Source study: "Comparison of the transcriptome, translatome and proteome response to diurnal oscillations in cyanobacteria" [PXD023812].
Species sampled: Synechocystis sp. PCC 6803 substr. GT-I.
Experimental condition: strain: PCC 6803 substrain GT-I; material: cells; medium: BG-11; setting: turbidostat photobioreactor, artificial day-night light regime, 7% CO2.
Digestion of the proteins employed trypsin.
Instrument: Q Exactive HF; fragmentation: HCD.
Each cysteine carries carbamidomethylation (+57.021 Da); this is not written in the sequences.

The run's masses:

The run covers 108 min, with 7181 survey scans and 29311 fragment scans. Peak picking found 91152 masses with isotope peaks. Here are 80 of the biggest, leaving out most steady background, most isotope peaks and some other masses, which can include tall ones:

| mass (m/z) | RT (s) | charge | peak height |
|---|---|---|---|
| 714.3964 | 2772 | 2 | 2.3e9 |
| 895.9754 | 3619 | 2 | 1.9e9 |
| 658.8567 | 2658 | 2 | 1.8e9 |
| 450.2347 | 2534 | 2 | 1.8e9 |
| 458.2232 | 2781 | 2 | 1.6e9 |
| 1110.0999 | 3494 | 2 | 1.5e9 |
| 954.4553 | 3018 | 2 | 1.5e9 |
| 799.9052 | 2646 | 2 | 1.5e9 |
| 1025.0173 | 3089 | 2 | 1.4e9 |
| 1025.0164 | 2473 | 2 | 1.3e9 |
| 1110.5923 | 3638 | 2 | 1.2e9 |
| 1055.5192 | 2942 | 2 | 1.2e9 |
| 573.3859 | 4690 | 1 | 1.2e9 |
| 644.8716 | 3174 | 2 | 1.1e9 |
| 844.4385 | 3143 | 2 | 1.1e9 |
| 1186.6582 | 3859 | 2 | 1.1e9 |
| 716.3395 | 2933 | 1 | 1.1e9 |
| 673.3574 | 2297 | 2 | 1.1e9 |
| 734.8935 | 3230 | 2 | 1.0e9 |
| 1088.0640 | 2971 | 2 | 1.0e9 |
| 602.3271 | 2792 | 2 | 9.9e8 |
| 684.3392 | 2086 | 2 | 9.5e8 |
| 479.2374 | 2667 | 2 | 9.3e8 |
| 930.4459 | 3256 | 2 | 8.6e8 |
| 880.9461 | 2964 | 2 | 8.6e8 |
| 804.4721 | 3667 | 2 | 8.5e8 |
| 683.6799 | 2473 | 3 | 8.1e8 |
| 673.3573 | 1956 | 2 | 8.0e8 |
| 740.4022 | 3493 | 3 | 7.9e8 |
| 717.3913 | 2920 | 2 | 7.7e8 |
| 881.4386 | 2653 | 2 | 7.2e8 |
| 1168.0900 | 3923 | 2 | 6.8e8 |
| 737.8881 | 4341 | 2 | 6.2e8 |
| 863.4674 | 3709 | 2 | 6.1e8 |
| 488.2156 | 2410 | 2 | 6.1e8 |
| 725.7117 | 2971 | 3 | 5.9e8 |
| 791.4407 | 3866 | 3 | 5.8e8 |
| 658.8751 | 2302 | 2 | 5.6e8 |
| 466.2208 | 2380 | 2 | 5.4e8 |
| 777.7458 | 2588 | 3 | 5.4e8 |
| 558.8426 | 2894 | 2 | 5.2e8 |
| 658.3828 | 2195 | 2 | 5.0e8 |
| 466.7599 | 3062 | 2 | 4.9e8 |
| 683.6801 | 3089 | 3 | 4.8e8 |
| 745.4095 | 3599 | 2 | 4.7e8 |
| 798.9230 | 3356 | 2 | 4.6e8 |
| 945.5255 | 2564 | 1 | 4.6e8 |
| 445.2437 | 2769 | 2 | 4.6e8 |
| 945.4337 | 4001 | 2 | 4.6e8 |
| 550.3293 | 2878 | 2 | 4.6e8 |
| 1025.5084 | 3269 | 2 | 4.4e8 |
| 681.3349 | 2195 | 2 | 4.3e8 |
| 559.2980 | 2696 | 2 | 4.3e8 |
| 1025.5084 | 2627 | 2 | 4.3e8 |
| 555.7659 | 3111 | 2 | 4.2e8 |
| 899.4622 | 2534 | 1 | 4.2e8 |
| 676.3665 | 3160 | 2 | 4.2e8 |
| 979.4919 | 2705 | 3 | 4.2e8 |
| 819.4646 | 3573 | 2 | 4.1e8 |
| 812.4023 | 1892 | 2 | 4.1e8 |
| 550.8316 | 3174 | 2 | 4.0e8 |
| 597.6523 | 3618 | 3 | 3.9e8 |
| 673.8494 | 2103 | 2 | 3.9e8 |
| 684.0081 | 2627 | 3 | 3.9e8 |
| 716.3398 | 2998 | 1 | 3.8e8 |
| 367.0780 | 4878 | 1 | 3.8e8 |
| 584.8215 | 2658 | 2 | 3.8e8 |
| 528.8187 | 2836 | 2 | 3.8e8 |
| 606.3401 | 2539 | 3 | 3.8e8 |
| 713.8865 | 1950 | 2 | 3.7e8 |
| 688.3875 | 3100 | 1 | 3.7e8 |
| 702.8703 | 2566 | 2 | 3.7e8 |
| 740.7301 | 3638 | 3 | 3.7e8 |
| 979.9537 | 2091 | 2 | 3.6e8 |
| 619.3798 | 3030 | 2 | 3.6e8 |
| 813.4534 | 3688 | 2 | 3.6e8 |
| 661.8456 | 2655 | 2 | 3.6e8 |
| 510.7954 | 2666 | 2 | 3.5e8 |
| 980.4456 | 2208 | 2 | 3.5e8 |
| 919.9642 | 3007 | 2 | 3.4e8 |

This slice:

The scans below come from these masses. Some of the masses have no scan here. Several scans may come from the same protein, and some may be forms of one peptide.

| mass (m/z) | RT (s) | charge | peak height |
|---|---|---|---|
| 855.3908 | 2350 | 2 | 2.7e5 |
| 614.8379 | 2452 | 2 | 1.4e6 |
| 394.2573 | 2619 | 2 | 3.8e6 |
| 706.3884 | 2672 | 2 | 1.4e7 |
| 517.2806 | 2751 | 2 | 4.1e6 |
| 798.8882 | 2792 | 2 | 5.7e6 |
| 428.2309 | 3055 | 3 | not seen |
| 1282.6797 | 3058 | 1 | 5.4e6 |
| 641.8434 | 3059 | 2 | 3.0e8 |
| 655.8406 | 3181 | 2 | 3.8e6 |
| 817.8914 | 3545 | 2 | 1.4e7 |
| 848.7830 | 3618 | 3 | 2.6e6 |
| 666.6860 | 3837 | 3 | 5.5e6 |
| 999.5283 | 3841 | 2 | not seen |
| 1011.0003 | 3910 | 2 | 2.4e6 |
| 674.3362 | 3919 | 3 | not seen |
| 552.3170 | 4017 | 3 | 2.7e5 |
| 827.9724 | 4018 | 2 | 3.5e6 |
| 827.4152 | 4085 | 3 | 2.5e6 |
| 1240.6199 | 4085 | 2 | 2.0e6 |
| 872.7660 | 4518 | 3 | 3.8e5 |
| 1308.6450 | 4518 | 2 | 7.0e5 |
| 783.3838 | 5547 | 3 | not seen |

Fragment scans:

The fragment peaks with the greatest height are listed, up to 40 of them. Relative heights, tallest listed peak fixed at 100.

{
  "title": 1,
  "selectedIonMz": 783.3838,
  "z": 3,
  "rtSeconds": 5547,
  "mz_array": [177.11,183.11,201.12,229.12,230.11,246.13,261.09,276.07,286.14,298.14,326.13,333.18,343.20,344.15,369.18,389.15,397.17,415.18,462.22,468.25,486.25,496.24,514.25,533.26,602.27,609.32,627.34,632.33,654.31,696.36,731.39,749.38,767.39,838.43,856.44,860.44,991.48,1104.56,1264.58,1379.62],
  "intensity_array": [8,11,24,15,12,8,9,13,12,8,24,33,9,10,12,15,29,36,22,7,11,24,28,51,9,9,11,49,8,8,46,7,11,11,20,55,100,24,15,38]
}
What it could be:
- EVDAVISAAIDCIMEVVAEGEK (99%)
From: DNA-binding protein HU (hup, P73418)
What each peak is:
- y(3), 333.18
- y(4), 462.22
- y(5), 533.26
- y(6), 632.33
- y(7), 731.39
- y(8), 860.44
- y(9), 991.48
- y(9)++, 496.24
- y(10), 1104.56
- y(11), 1264.58
- y(12), 1379.62
- b(2), 229.12
- b(3), 344.15
- b(4), 415.18
- b(5), 514.25
- b(6), 627.34
- b(9), 856.44
- b(3)-H2O, 326.13
- b(4)-H2O, 397.17
- b(6)-H2O, 609.32
- b(7)-H2O, 696.36
- b(8)-H2O, 767.39
- b(9)-H2O, 838.43
- a(2), 201.12
- a(5), 486.25
- int(SAA), 230.11
- int(ME), 261.09
- int(DC), 276.07
- int(VDA), 286.14
- int(ISAA), 343.20
- int(IDC), 389.15

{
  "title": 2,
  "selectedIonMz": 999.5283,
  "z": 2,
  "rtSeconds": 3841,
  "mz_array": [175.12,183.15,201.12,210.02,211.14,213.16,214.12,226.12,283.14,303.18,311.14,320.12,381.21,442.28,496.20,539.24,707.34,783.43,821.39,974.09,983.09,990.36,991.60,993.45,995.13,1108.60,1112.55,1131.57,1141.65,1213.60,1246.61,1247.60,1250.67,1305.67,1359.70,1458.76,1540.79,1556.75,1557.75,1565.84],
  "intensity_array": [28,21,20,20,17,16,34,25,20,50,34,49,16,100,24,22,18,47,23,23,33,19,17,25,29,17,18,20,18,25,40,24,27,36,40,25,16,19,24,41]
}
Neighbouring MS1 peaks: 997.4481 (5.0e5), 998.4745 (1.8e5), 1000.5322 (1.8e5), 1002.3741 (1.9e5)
What it could be:
- GFDLPAFAAHTLLSDPLGR (90%)
From: Slr1189 protein (slr1189, P74718)
What each peak is:
- y(1), 175.12
- y(4), 442.28
- y(15), 1565.84
- y(15)++, 783.43
- b(3), 320.12

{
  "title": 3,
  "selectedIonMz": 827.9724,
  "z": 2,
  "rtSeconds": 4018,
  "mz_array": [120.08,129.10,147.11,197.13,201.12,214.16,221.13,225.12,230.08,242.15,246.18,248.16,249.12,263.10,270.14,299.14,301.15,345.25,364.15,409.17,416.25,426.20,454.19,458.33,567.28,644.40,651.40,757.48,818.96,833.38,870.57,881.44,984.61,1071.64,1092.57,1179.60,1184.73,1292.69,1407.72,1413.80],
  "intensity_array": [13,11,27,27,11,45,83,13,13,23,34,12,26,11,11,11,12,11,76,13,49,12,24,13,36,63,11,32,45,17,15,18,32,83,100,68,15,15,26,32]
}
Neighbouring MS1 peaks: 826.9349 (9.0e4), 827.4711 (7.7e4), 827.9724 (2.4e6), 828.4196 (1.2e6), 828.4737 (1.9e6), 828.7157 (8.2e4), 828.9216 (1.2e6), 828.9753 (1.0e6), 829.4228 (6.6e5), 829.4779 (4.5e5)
What it could be:
- QLDNLSNLIGELVVK (99%)
From: histidine kinase (slr0322, Q55527)
What each peak is:
- y(1), 147.11
- y(2), 246.18
- y(3), 345.25
- y(4), 458.33
- y(6), 644.40
- y(7), 757.48
- y(8), 870.57
- y(9), 984.61
- y(10), 1071.64
- y(11), 1184.73
- y(13), 1413.80
- b(2), 242.15
- y(1)-H2O, 129.10
- b(2)-NH3, 225.12
- b(4)-NH3, 454.19
- b(5)-NH3, 567.28
- b(8)-NH3, 881.44
- b(11)-H2O, 1179.60
- b(12)-H2O, 1292.69
- a(2), 214.16
- int(LS), 201.12
- int(DN), 230.08

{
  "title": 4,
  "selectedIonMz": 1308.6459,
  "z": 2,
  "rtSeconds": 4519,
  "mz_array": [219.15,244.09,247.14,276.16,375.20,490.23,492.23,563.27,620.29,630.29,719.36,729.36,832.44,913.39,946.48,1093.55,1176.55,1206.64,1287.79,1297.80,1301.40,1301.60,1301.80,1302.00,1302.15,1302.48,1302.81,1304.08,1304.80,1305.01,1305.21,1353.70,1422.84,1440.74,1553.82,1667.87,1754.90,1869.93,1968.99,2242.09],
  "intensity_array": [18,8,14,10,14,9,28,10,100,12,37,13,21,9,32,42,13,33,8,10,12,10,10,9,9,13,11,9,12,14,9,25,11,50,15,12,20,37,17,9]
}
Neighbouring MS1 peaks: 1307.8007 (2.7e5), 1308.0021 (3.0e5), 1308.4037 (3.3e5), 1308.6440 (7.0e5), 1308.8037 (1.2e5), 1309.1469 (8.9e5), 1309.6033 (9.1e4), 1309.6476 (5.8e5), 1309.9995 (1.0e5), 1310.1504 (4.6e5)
What it could be:
- FVQDGTVDSNLSFLFNLVGASEEK (99%)
From: Slr1506 protein (slr1506, P73946)
What each peak is:
- y(2), 276.16
- y(4), 492.23
- y(5), 563.27
- y(6), 620.29
- y(7), 719.36
- y(8), 832.44
- y(9), 946.48
- y(10), 1093.55
- y(11), 1206.64
- y(12), 1353.70
- y(13), 1440.74
- y(14), 1553.82
- y(15), 1667.87
- y(16), 1754.90
- y(17), 1869.93
- y(18), 1968.99
- y(21), 2242.09
- b(2), 247.14
- b(3), 375.20
- b(4), 490.23
- b(11), 1176.55
- b(6)-H2O, 630.29
- b(7)-H2O, 729.36
- a(2), 219.15
- int(QD), 244.09

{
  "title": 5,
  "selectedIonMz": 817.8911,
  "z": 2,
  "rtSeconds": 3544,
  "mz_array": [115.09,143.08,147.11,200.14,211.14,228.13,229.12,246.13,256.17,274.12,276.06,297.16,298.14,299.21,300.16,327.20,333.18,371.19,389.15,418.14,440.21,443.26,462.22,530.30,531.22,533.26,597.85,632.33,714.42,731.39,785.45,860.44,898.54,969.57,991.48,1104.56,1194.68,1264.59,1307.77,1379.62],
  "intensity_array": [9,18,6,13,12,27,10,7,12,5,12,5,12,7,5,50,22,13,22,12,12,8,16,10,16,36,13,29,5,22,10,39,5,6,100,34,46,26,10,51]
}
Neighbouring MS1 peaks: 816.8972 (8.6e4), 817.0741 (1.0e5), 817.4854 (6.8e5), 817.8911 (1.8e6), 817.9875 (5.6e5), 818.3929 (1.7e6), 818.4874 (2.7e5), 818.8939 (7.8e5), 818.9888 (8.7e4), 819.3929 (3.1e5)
Compared with scan 1, this peptide measures about 713.36 Da lighter. Recurring here: scan 1's y(5), y(6), y(7), y(8), y(9), y(10), y(11) and y(12). Shifted by that mass: scan 1's b(9) to 143.08 (b(2) here).
What it could be:
- AAIDCIMEVVAEGEK (99%)
From: DNA-binding protein HU (hup, P73418)
What each peak is:
- y(1), 147.11
- y(3), 333.18
- y(4), 462.22
- y(5), 533.26
- y(6), 632.33
- y(7), 731.39
- y(8), 860.44
- y(9), 991.48
- y(10), 1104.56
- y(11), 1264.59
- y(12), 1379.62
- b(2), 143.08
- b(3), 256.17
- b(4), 371.19
- b(5), 531.22
- a(2), 115.09
- int(ID), 229.12
- int(CI-CO), 246.13
- int(CI), 274.12
- int(DC), 276.06
- int(AID), 300.16
- int(IDC), 389.15

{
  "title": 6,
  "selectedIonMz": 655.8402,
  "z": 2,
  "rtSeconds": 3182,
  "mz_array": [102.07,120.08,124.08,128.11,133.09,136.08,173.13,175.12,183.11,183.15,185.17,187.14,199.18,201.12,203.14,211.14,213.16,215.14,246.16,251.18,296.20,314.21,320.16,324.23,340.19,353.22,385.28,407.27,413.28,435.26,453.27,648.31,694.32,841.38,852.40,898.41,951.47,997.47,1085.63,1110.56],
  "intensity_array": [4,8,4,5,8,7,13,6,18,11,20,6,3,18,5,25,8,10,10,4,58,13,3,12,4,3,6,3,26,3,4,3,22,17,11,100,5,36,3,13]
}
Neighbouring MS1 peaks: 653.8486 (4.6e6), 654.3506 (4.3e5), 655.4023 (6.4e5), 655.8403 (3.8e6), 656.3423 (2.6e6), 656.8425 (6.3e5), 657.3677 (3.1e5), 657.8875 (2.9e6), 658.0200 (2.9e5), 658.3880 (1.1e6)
What it could be:
- VTLVGFGS[+27.9949]FEAR (85%)
From: DNA-binding protein HU (hup, P73418)
What each peak is:
- y(1), 175.12
- y(2), 246.16
- y(6), 694.32
- y(7), 841.38
- y(8), 898.41
- y(9), 997.47
- y(10), 1110.56
- b(2), 201.12
- b(3), 314.21
- b(4), 413.28
- b(2)-H2O, 183.11
- b(3)-H2O, 296.20
- a(2), 173.13
- a(4), 385.28
- int(LV-CO), 185.17
- int(TL-CO), 187.14
- int(LV), 213.16
- int(TL), 215.14
- F immonium, 120.08

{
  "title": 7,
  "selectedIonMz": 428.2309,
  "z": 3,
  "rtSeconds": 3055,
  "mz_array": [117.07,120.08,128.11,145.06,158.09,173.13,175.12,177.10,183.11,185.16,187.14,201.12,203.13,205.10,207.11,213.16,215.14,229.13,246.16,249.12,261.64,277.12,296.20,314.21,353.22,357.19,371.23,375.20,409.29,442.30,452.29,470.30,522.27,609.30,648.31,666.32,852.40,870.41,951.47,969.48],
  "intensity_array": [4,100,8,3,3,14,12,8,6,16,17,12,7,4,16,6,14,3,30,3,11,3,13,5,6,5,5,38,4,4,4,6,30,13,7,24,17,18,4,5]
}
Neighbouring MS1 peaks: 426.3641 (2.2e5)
Compared with scan 6, this peptide measures about 27.99 Da lighter. Shared peaks include scan 6's b(2), b(3), y(1) and y(2). Moved by the same mass: that scan's y(6) to 666.32, y(8) to 870.41, y(9) to 969.48.
What it could be:
- VTLVGFGSFEAR (99%)
From: DNA-binding protein HU (hup, P73418)
What each peak is:
- y(1), 175.12
- y(2), 246.16
- y(3), 375.20
- y(4), 522.27
- y(4)++, 261.64
- y(5), 609.30
- y(6), 666.32
- y(8), 870.41
- y(9), 969.48
- b(2), 201.12
- b(3), 314.21
- b(5), 470.30
- y(1)-NH3, 158.09
- y(2)-NH3, 229.13
- y(3)-H2O, 357.19
- y(6)-H2O, 648.31
- y(8)-H2O, 852.40
- y(9)-H2O, 951.47
- b(2)-H2O, 183.11
- b(3)-H2O, 296.20
- b(5)-H2O, 452.29
- a(2), 173.13
- a(5), 442.30
- int(GS-CO), 117.07
- int(GS), 145.06
- int(GF-CO), 177.10
- int(LV-CO), 185.16
- int(TL-CO), 187.14
- int(GF), 205.10
- int(LV), 213.16
- int(TL), 215.14
- int(FE-CO), 249.12
- int(FE), 277.12
- int(TLVG), 371.23
- F immonium, 120.08

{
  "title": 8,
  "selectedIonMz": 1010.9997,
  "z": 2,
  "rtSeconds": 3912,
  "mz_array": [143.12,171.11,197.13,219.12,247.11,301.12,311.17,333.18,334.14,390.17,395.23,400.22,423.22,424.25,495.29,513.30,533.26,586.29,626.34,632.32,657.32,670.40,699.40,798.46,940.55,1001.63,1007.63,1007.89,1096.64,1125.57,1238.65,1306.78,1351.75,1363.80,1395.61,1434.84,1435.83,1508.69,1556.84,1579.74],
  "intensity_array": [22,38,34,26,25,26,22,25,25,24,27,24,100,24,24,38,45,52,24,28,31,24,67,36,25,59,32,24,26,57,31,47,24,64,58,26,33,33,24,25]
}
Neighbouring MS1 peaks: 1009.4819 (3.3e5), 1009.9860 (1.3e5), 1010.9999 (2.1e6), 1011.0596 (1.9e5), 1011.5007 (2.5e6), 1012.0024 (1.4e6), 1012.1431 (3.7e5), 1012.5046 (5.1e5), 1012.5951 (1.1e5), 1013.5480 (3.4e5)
Relative to scan 1, this peptide measures about 327.14 Da lighter. Shared peaks include scan 1's y(3), y(5) and y(6).
What it could be:
- AVISAAIDCIM[+15.9949]EVVAEGEK (90%)
From: DNA-binding protein HU (hup, P73418)
What each peak is:
- y(3), 333.18
- y(5), 533.26
- y(6), 632.32
- y(12), 1395.61
- y(13), 1508.69
- y(14), 1579.74
- b(2), 171.11
- b(6), 513.30
- b(5)-H2O, 424.25
- b(6)-H2O, 495.29
- a(2), 143.12
- int(IM[+15.9949]E), 390.17

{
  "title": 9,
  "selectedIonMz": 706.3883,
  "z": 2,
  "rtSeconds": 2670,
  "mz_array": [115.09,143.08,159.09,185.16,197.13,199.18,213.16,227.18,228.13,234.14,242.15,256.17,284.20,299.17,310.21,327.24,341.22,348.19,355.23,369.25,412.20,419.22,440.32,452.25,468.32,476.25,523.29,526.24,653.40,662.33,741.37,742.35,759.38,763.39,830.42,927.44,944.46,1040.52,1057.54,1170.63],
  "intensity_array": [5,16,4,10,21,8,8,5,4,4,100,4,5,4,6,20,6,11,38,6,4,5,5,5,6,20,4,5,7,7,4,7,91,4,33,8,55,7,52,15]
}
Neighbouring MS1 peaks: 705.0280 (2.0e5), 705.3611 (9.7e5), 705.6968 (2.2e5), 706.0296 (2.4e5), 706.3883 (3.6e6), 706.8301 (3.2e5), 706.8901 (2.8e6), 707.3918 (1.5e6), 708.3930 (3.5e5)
What it could be:
- AAVILNAPWGANSK (99%)
From: Slr1506 protein (slr1506, P73946)
What each peak is:
- y(2), 234.14
- y(3), 348.19
- y(4), 419.22
- y(5), 476.25
- y(6), 662.33
- y(7), 759.38
- y(8), 830.42
- y(9), 944.46
- y(10), 1057.54
- y(11), 1170.63
- b(2), 143.08
- b(3), 242.15
- b(4), 355.23
- b(5), 468.32
- b(7), 653.40
- y(7)-H2O, 741.37
- y(7)-NH3, 742.35
- y(9)-NH3, 927.44
- y(10)-NH3, 1040.52
- a(2), 115.09
- a(4), 327.24
- a(5), 440.32
- int(VI-CO), 185.16
- int(IL-CO), 199.18
- int(VI), 213.16
- int(IL), 227.18
- int(LN), 228.13
- int(AVI), 284.20
- int(LNA), 299.17
- int(ILN), 341.22
- int(APWG), 412.20
- int(PWGAN), 526.24
- W immonium, 159.09

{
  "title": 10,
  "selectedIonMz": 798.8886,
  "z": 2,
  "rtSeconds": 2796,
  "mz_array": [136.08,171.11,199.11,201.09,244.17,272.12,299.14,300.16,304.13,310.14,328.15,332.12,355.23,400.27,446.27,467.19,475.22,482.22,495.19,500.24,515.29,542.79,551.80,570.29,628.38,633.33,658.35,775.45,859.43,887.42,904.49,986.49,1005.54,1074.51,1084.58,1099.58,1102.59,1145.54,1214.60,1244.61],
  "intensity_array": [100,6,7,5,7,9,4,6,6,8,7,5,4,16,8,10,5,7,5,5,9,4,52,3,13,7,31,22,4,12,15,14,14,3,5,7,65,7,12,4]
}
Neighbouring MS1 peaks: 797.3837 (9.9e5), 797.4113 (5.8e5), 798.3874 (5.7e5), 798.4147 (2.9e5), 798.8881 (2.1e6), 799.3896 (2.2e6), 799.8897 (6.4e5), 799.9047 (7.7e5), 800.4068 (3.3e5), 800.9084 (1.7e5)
What it could be:
- [-17.0265]-QGYYPTEFIDRPK (99%)
From: Slr1506 protein (slr1506, P73946)
What each peak is:
- y(2), 244.17
- y(3), 400.27
- y(4), 515.29
- y(5), 628.38
- y(6), 775.45
- y(7), 904.49
- y(8), 1005.54
- y(9), 1102.59
- y(9)++, 551.80
- y(10)++, 633.33
- b(3), 332.12
- b(4), 495.19
- y(9)-H2O, 1084.58
- y(9)-H2O++, 542.79
- a(3), 304.13
- a(4), 467.19
- int(PT-CO), 171.11
- int(PT), 199.11
- int(PTE-H2O), 310.14
- int(PTE), 328.15
- int(PTEF), 475.22
- Y immonium, 136.08

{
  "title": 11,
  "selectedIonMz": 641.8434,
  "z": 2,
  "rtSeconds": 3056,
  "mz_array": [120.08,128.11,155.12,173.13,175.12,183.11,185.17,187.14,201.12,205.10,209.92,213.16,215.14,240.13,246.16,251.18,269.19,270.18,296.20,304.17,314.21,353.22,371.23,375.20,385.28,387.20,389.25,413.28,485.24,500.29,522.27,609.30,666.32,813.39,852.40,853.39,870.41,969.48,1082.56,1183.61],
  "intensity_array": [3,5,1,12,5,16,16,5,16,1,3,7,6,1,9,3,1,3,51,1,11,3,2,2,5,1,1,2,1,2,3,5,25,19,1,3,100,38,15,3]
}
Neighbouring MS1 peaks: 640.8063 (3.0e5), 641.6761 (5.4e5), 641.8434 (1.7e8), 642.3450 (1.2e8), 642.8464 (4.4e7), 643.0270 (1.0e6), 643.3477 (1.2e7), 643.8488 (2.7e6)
Same neutral mass as scan 7, in a different charge state and at about the same time. Shared peaks include scan 7's y(1), y(2), y(3), y(4), y(5), y(6), y(8) and y(9).
What it could be:
- VTLVGFGSFEAR (99%)
From: DNA-binding protein HU (hup, P73418)
What each peak is:
- y(1), 175.12
- y(2), 246.16
- y(3), 375.20
- y(4), 522.27
- y(5), 609.30
- y(6), 666.32
- y(7), 813.39
- y(8), 870.41
- y(9), 969.48
- y(9)++, 485.24
- y(10), 1082.56
- y(11), 1183.61
- b(2), 201.12
- b(3), 314.21
- b(4), 413.28
- y(8)-H2O, 852.40
- y(8)-NH3, 853.39
- b(2)-H2O, 183.11
- b(3)-H2O, 296.20
- a(2), 173.13
- a(4), 385.28
- int(LV-CO), 185.17
- int(TL-CO), 187.14
- int(GF), 205.10
- int(LV), 213.16
- int(TL), 215.14
- int(LVG), 270.18
- int(VGF), 304.17
- int(TLVG), 371.23
- F immonium, 120.08

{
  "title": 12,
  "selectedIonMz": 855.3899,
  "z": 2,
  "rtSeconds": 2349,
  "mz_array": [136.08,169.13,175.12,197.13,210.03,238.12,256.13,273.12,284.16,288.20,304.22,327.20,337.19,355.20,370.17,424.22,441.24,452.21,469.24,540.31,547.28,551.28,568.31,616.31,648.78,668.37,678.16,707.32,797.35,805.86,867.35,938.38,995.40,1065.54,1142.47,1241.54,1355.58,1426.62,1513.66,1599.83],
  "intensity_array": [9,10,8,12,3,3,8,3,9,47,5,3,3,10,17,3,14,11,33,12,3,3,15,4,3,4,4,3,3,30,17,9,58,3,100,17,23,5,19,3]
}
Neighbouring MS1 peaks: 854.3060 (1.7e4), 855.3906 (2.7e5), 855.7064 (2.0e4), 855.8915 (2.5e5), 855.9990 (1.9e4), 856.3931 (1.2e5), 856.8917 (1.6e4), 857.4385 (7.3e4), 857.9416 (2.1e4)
What it could be:
- VPSANVFGACCGSDLR (99%)
From: Slr1189 protein (slr1189, P74718)
What each peak is:
- y(1), 175.12
- y(2), 288.20
- y(5), 547.28
- y(6), 707.32
- y(7), 867.35
- y(8), 938.38
- y(9), 995.40
- y(10), 1142.47
- y(11), 1241.54
- y(12), 1355.58
- y(13), 1426.62
- y(14), 1513.66
- y(15)++, 805.86
- b(2), 197.13
- b(3), 284.16
- b(4), 355.20
- b(5), 469.24
- b(6), 568.31
- y(15)-NH3++, 797.35
- b(4)-H2O, 337.19
- b(5)-NH3, 452.21
- b(6)-NH3, 551.28
- a(2), 169.13
- a(4), 327.20
- a(5), 441.24
- a(6), 540.31
- int(PSA-H2O), 238.12
- int(PSA), 256.13
- int(SAN), 273.12
- int(PSAN), 370.17
- int(PSANVF), 616.31

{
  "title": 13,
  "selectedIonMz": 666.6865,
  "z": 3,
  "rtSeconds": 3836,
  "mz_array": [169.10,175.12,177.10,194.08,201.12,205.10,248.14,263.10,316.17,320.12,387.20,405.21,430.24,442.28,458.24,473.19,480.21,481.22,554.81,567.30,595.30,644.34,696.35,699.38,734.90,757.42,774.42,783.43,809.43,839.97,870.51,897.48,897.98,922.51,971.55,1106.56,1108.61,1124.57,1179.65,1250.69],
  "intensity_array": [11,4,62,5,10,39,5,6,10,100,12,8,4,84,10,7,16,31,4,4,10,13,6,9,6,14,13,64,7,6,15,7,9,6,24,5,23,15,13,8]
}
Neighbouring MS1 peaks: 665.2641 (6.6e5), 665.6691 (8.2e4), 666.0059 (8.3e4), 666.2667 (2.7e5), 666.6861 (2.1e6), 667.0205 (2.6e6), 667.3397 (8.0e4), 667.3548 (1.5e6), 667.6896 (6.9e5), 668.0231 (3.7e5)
Same neutral mass as scan 2, in a different charge state and at about the same time. Recurring here: that scan's b(3), y(1), y(4) and y(15)++.
What it could be:
- GFDLPAFAAHTLLSDPLGR (99%)
From: Slr1189 protein (slr1189, P74718)
What each peak is:
- y(1), 175.12
- y(4), 442.28
- y(6), 644.34
- y(7), 757.42
- y(8), 870.51
- y(9), 971.55
- y(10), 1108.61
- y(10)++, 554.81
- y(11), 1179.65
- y(12), 1250.69
- y(13)++, 699.38
- y(14)++, 734.90
- y(15)++, 783.43
- y(16)++, 839.97
- y(17)++, 897.48
- b(2), 205.10
- b(3), 320.12
- y(15)-H2O++, 774.42
- a(2), 177.10
- int(PA), 169.10
- int(LS), 201.12
- int(FD), 263.10
- int(PAF), 316.17
- int(PAFA), 387.20
- int(PAFAA), 458.24
- int(PAFAAH), 595.30
- y(17)++ 13C, 897.98

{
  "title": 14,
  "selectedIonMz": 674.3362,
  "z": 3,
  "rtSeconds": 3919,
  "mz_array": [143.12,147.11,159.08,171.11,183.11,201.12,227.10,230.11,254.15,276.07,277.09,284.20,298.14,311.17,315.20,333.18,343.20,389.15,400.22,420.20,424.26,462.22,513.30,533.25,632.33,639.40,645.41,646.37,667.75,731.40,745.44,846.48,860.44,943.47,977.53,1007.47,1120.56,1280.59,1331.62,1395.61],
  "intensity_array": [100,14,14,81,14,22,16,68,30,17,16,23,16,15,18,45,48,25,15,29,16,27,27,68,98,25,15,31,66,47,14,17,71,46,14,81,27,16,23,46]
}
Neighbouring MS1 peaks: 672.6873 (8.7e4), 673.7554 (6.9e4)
The same neutral mass as scan 8, in a different charge state and at about the same time. Shared peaks include scan 8's b(2), b(6), y(3), y(5), y(6) and y(12).
What it could be:
- AVISAAIDCIM[+15.9949]EVVAEGEK (99%)
From: DNA-binding protein HU (hup, P73418)
What each peak is:
- y(1), 147.11
- y(3), 333.18
- y(4), 462.22
- y(5), 533.25
- y(6), 632.33
- y(7), 731.40
- y(8), 860.44
- y(9), 1007.47
- y(10), 1120.56
- y(11), 1280.59
- y(12), 1395.61
- b(2), 171.11
- b(3), 284.20
- b(6), 513.30
- y(9)-CH4SO, 943.47
- y(12)-CH4SO, 1331.62
- b(5)-H2O, 424.26
- a(2), 143.12
- int(SA), 159.08
- int(IS-H2O), 183.11
- int(IS), 201.12
- int(SAA), 230.11
- int(DC), 276.07
- int(M[+15.9949]E), 277.09
- int(ISAA), 343.20
- int(IDC), 389.15

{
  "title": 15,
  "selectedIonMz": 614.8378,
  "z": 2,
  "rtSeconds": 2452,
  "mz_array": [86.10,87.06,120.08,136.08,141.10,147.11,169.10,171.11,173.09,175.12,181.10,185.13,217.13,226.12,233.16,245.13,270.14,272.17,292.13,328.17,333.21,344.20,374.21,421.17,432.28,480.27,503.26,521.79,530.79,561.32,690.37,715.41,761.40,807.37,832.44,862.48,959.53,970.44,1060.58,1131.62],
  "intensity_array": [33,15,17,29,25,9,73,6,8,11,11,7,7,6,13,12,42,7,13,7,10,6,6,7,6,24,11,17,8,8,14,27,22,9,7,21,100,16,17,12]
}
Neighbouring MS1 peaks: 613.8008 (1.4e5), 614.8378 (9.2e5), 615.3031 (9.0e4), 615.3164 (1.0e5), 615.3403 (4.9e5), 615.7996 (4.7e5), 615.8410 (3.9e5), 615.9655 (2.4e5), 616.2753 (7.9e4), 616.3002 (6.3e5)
What it could be:
- PATPFVLEQAR (99%)
From: Slr1506 protein (slr1506, P73946)
What each peak is:
- y(1), 175.12
- y(3), 374.21
- y(4), 503.26
- y(6), 715.41
- y(7), 862.48
- y(8), 959.53
- y(8)++, 480.27
- y(9), 1060.58
- y(9)++, 530.79
- y(10), 1131.62
- b(2), 169.10
- b(3), 270.14
- y(9)-H2O++, 521.79
- a(2), 141.10
- int(AT), 173.09
- int(PF-CO), 217.13
- int(PF), 245.13
- int(PFV), 344.20
- L/I immonium, 86.10
- F immonium, 120.08

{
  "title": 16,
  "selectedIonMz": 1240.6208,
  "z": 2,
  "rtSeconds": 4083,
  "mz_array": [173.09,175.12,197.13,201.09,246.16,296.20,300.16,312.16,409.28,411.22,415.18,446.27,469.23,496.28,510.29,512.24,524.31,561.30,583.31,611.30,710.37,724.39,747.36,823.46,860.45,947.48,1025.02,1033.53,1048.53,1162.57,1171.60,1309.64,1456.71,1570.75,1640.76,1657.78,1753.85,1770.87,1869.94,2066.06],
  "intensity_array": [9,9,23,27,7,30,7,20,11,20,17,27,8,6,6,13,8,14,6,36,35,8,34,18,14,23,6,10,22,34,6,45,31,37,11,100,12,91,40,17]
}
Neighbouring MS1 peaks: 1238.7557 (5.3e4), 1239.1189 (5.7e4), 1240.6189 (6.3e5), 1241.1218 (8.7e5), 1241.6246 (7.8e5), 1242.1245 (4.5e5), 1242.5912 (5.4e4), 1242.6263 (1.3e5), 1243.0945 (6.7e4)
What it could be:
- AEVDPVVLSNFFNTSLGEDSLAR (99%)
From: Slr1506 protein (slr1506, P73946)
What each peak is:
- y(1), 175.12
- y(2), 246.16
- y(4), 446.27
- y(5), 561.30
- y(7), 747.36
- y(8), 860.45
- y(9), 947.48
- y(10), 1048.53
- y(11), 1162.57
- y(12), 1309.64
- y(13), 1456.71
- y(14), 1570.75
- y(15), 1657.78
- y(16), 1770.87
- y(17), 1869.94
- y(19), 2066.06
- y(19)++, 1033.53
- b(2), 201.09
- b(3), 300.16
- b(4), 415.18
- b(5), 512.24
- b(6), 611.30
- b(7), 710.37
- b(8), 823.46
- b(11), 1171.60
- y(15)-NH3, 1640.76
- y(16)-NH3, 1753.85
- y(19)-NH3++, 1025.02
- a(2), 173.09
- a(6), 583.31
- int(PV), 197.13
- int(PVV), 296.20
- int(VDP), 312.16
- int(PVVL), 409.28
- int(VDPV), 411.22

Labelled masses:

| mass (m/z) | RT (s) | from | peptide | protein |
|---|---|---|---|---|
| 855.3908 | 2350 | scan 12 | VPSANVFGACCGSDLR | Slr1189 protein (P74718) |
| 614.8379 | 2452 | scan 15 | PATPFVLEQAR | Slr1506 protein (P73946) |
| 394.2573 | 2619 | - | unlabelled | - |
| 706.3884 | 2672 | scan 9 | AAVILNAPWGANSK | Slr1506 protein (P73946) |
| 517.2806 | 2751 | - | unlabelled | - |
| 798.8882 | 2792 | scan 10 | [-17.0265]-QGYYPTEFIDRPK | Slr1506 protein (P73946) |
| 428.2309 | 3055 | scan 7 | VTLVGFGSFEAR | hup |
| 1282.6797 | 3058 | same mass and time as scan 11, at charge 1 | VTLVGFGSFEAR | hup |
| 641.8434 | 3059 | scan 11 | VTLVGFGSFEAR | hup |
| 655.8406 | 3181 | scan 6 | VTLVGFGS[+27.9949]FEAR | hup |
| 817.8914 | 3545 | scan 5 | AAIDCIMEVVAEGEK | hup |
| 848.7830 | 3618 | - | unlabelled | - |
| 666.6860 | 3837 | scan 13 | GFDLPAFAAHTLLSDPLGR | Slr1189 protein (P74718) |
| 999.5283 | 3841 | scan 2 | GFDLPAFAAHTLLSDPLGR | Slr1189 protein (P74718) |
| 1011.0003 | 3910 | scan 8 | AVISAAIDCIM[+15.9949]EVVAEGEK | hup |
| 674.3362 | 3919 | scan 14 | AVISAAIDCIM[+15.9949]EVVAEGEK | hup |
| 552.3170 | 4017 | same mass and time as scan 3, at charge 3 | QLDNLSNLIGELVVK | histidine kinase (Q55527) |
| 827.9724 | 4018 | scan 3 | QLDNLSNLIGELVVK | histidine kinase (Q55527) |
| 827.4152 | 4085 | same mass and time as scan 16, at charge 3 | AEVDPVVLSNFFNTSLGEDSLAR | Slr1506 protein (P73946) |
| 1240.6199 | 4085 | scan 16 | AEVDPVVLSNFFNTSLGEDSLAR | Slr1506 protein (P73946) |
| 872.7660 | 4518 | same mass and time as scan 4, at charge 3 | FVQDGTVDSNLSFLFNLVGASEEK | Slr1506 protein (P73946) |
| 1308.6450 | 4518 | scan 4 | FVQDGTVDSNLSFLFNLVGASEEK | Slr1506 protein (P73946) |
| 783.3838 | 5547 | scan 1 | EVDAVISAAIDCIMEVVAEGEK | hup |

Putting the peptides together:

- Scans 1, 5, 6, 7, 8, 11 and 14: 4 peptides of DNA-binding protein HU (hup, P73418). These scans cover residues 26-59 of its 100 residues.
- Scans 2, 12 and 13: 2 peptides of Slr1189 protein (slr1189, P74718). These scans cover residues 65-83 and 320-335 of its 351 residues.
- Scans 4, 9, 10, 15 and 16: 5 peptides of Slr1506 protein (slr1506, P73946). These scans cover residues 99-122, 134-170, 344-356 and 478-488 of its 622 residues.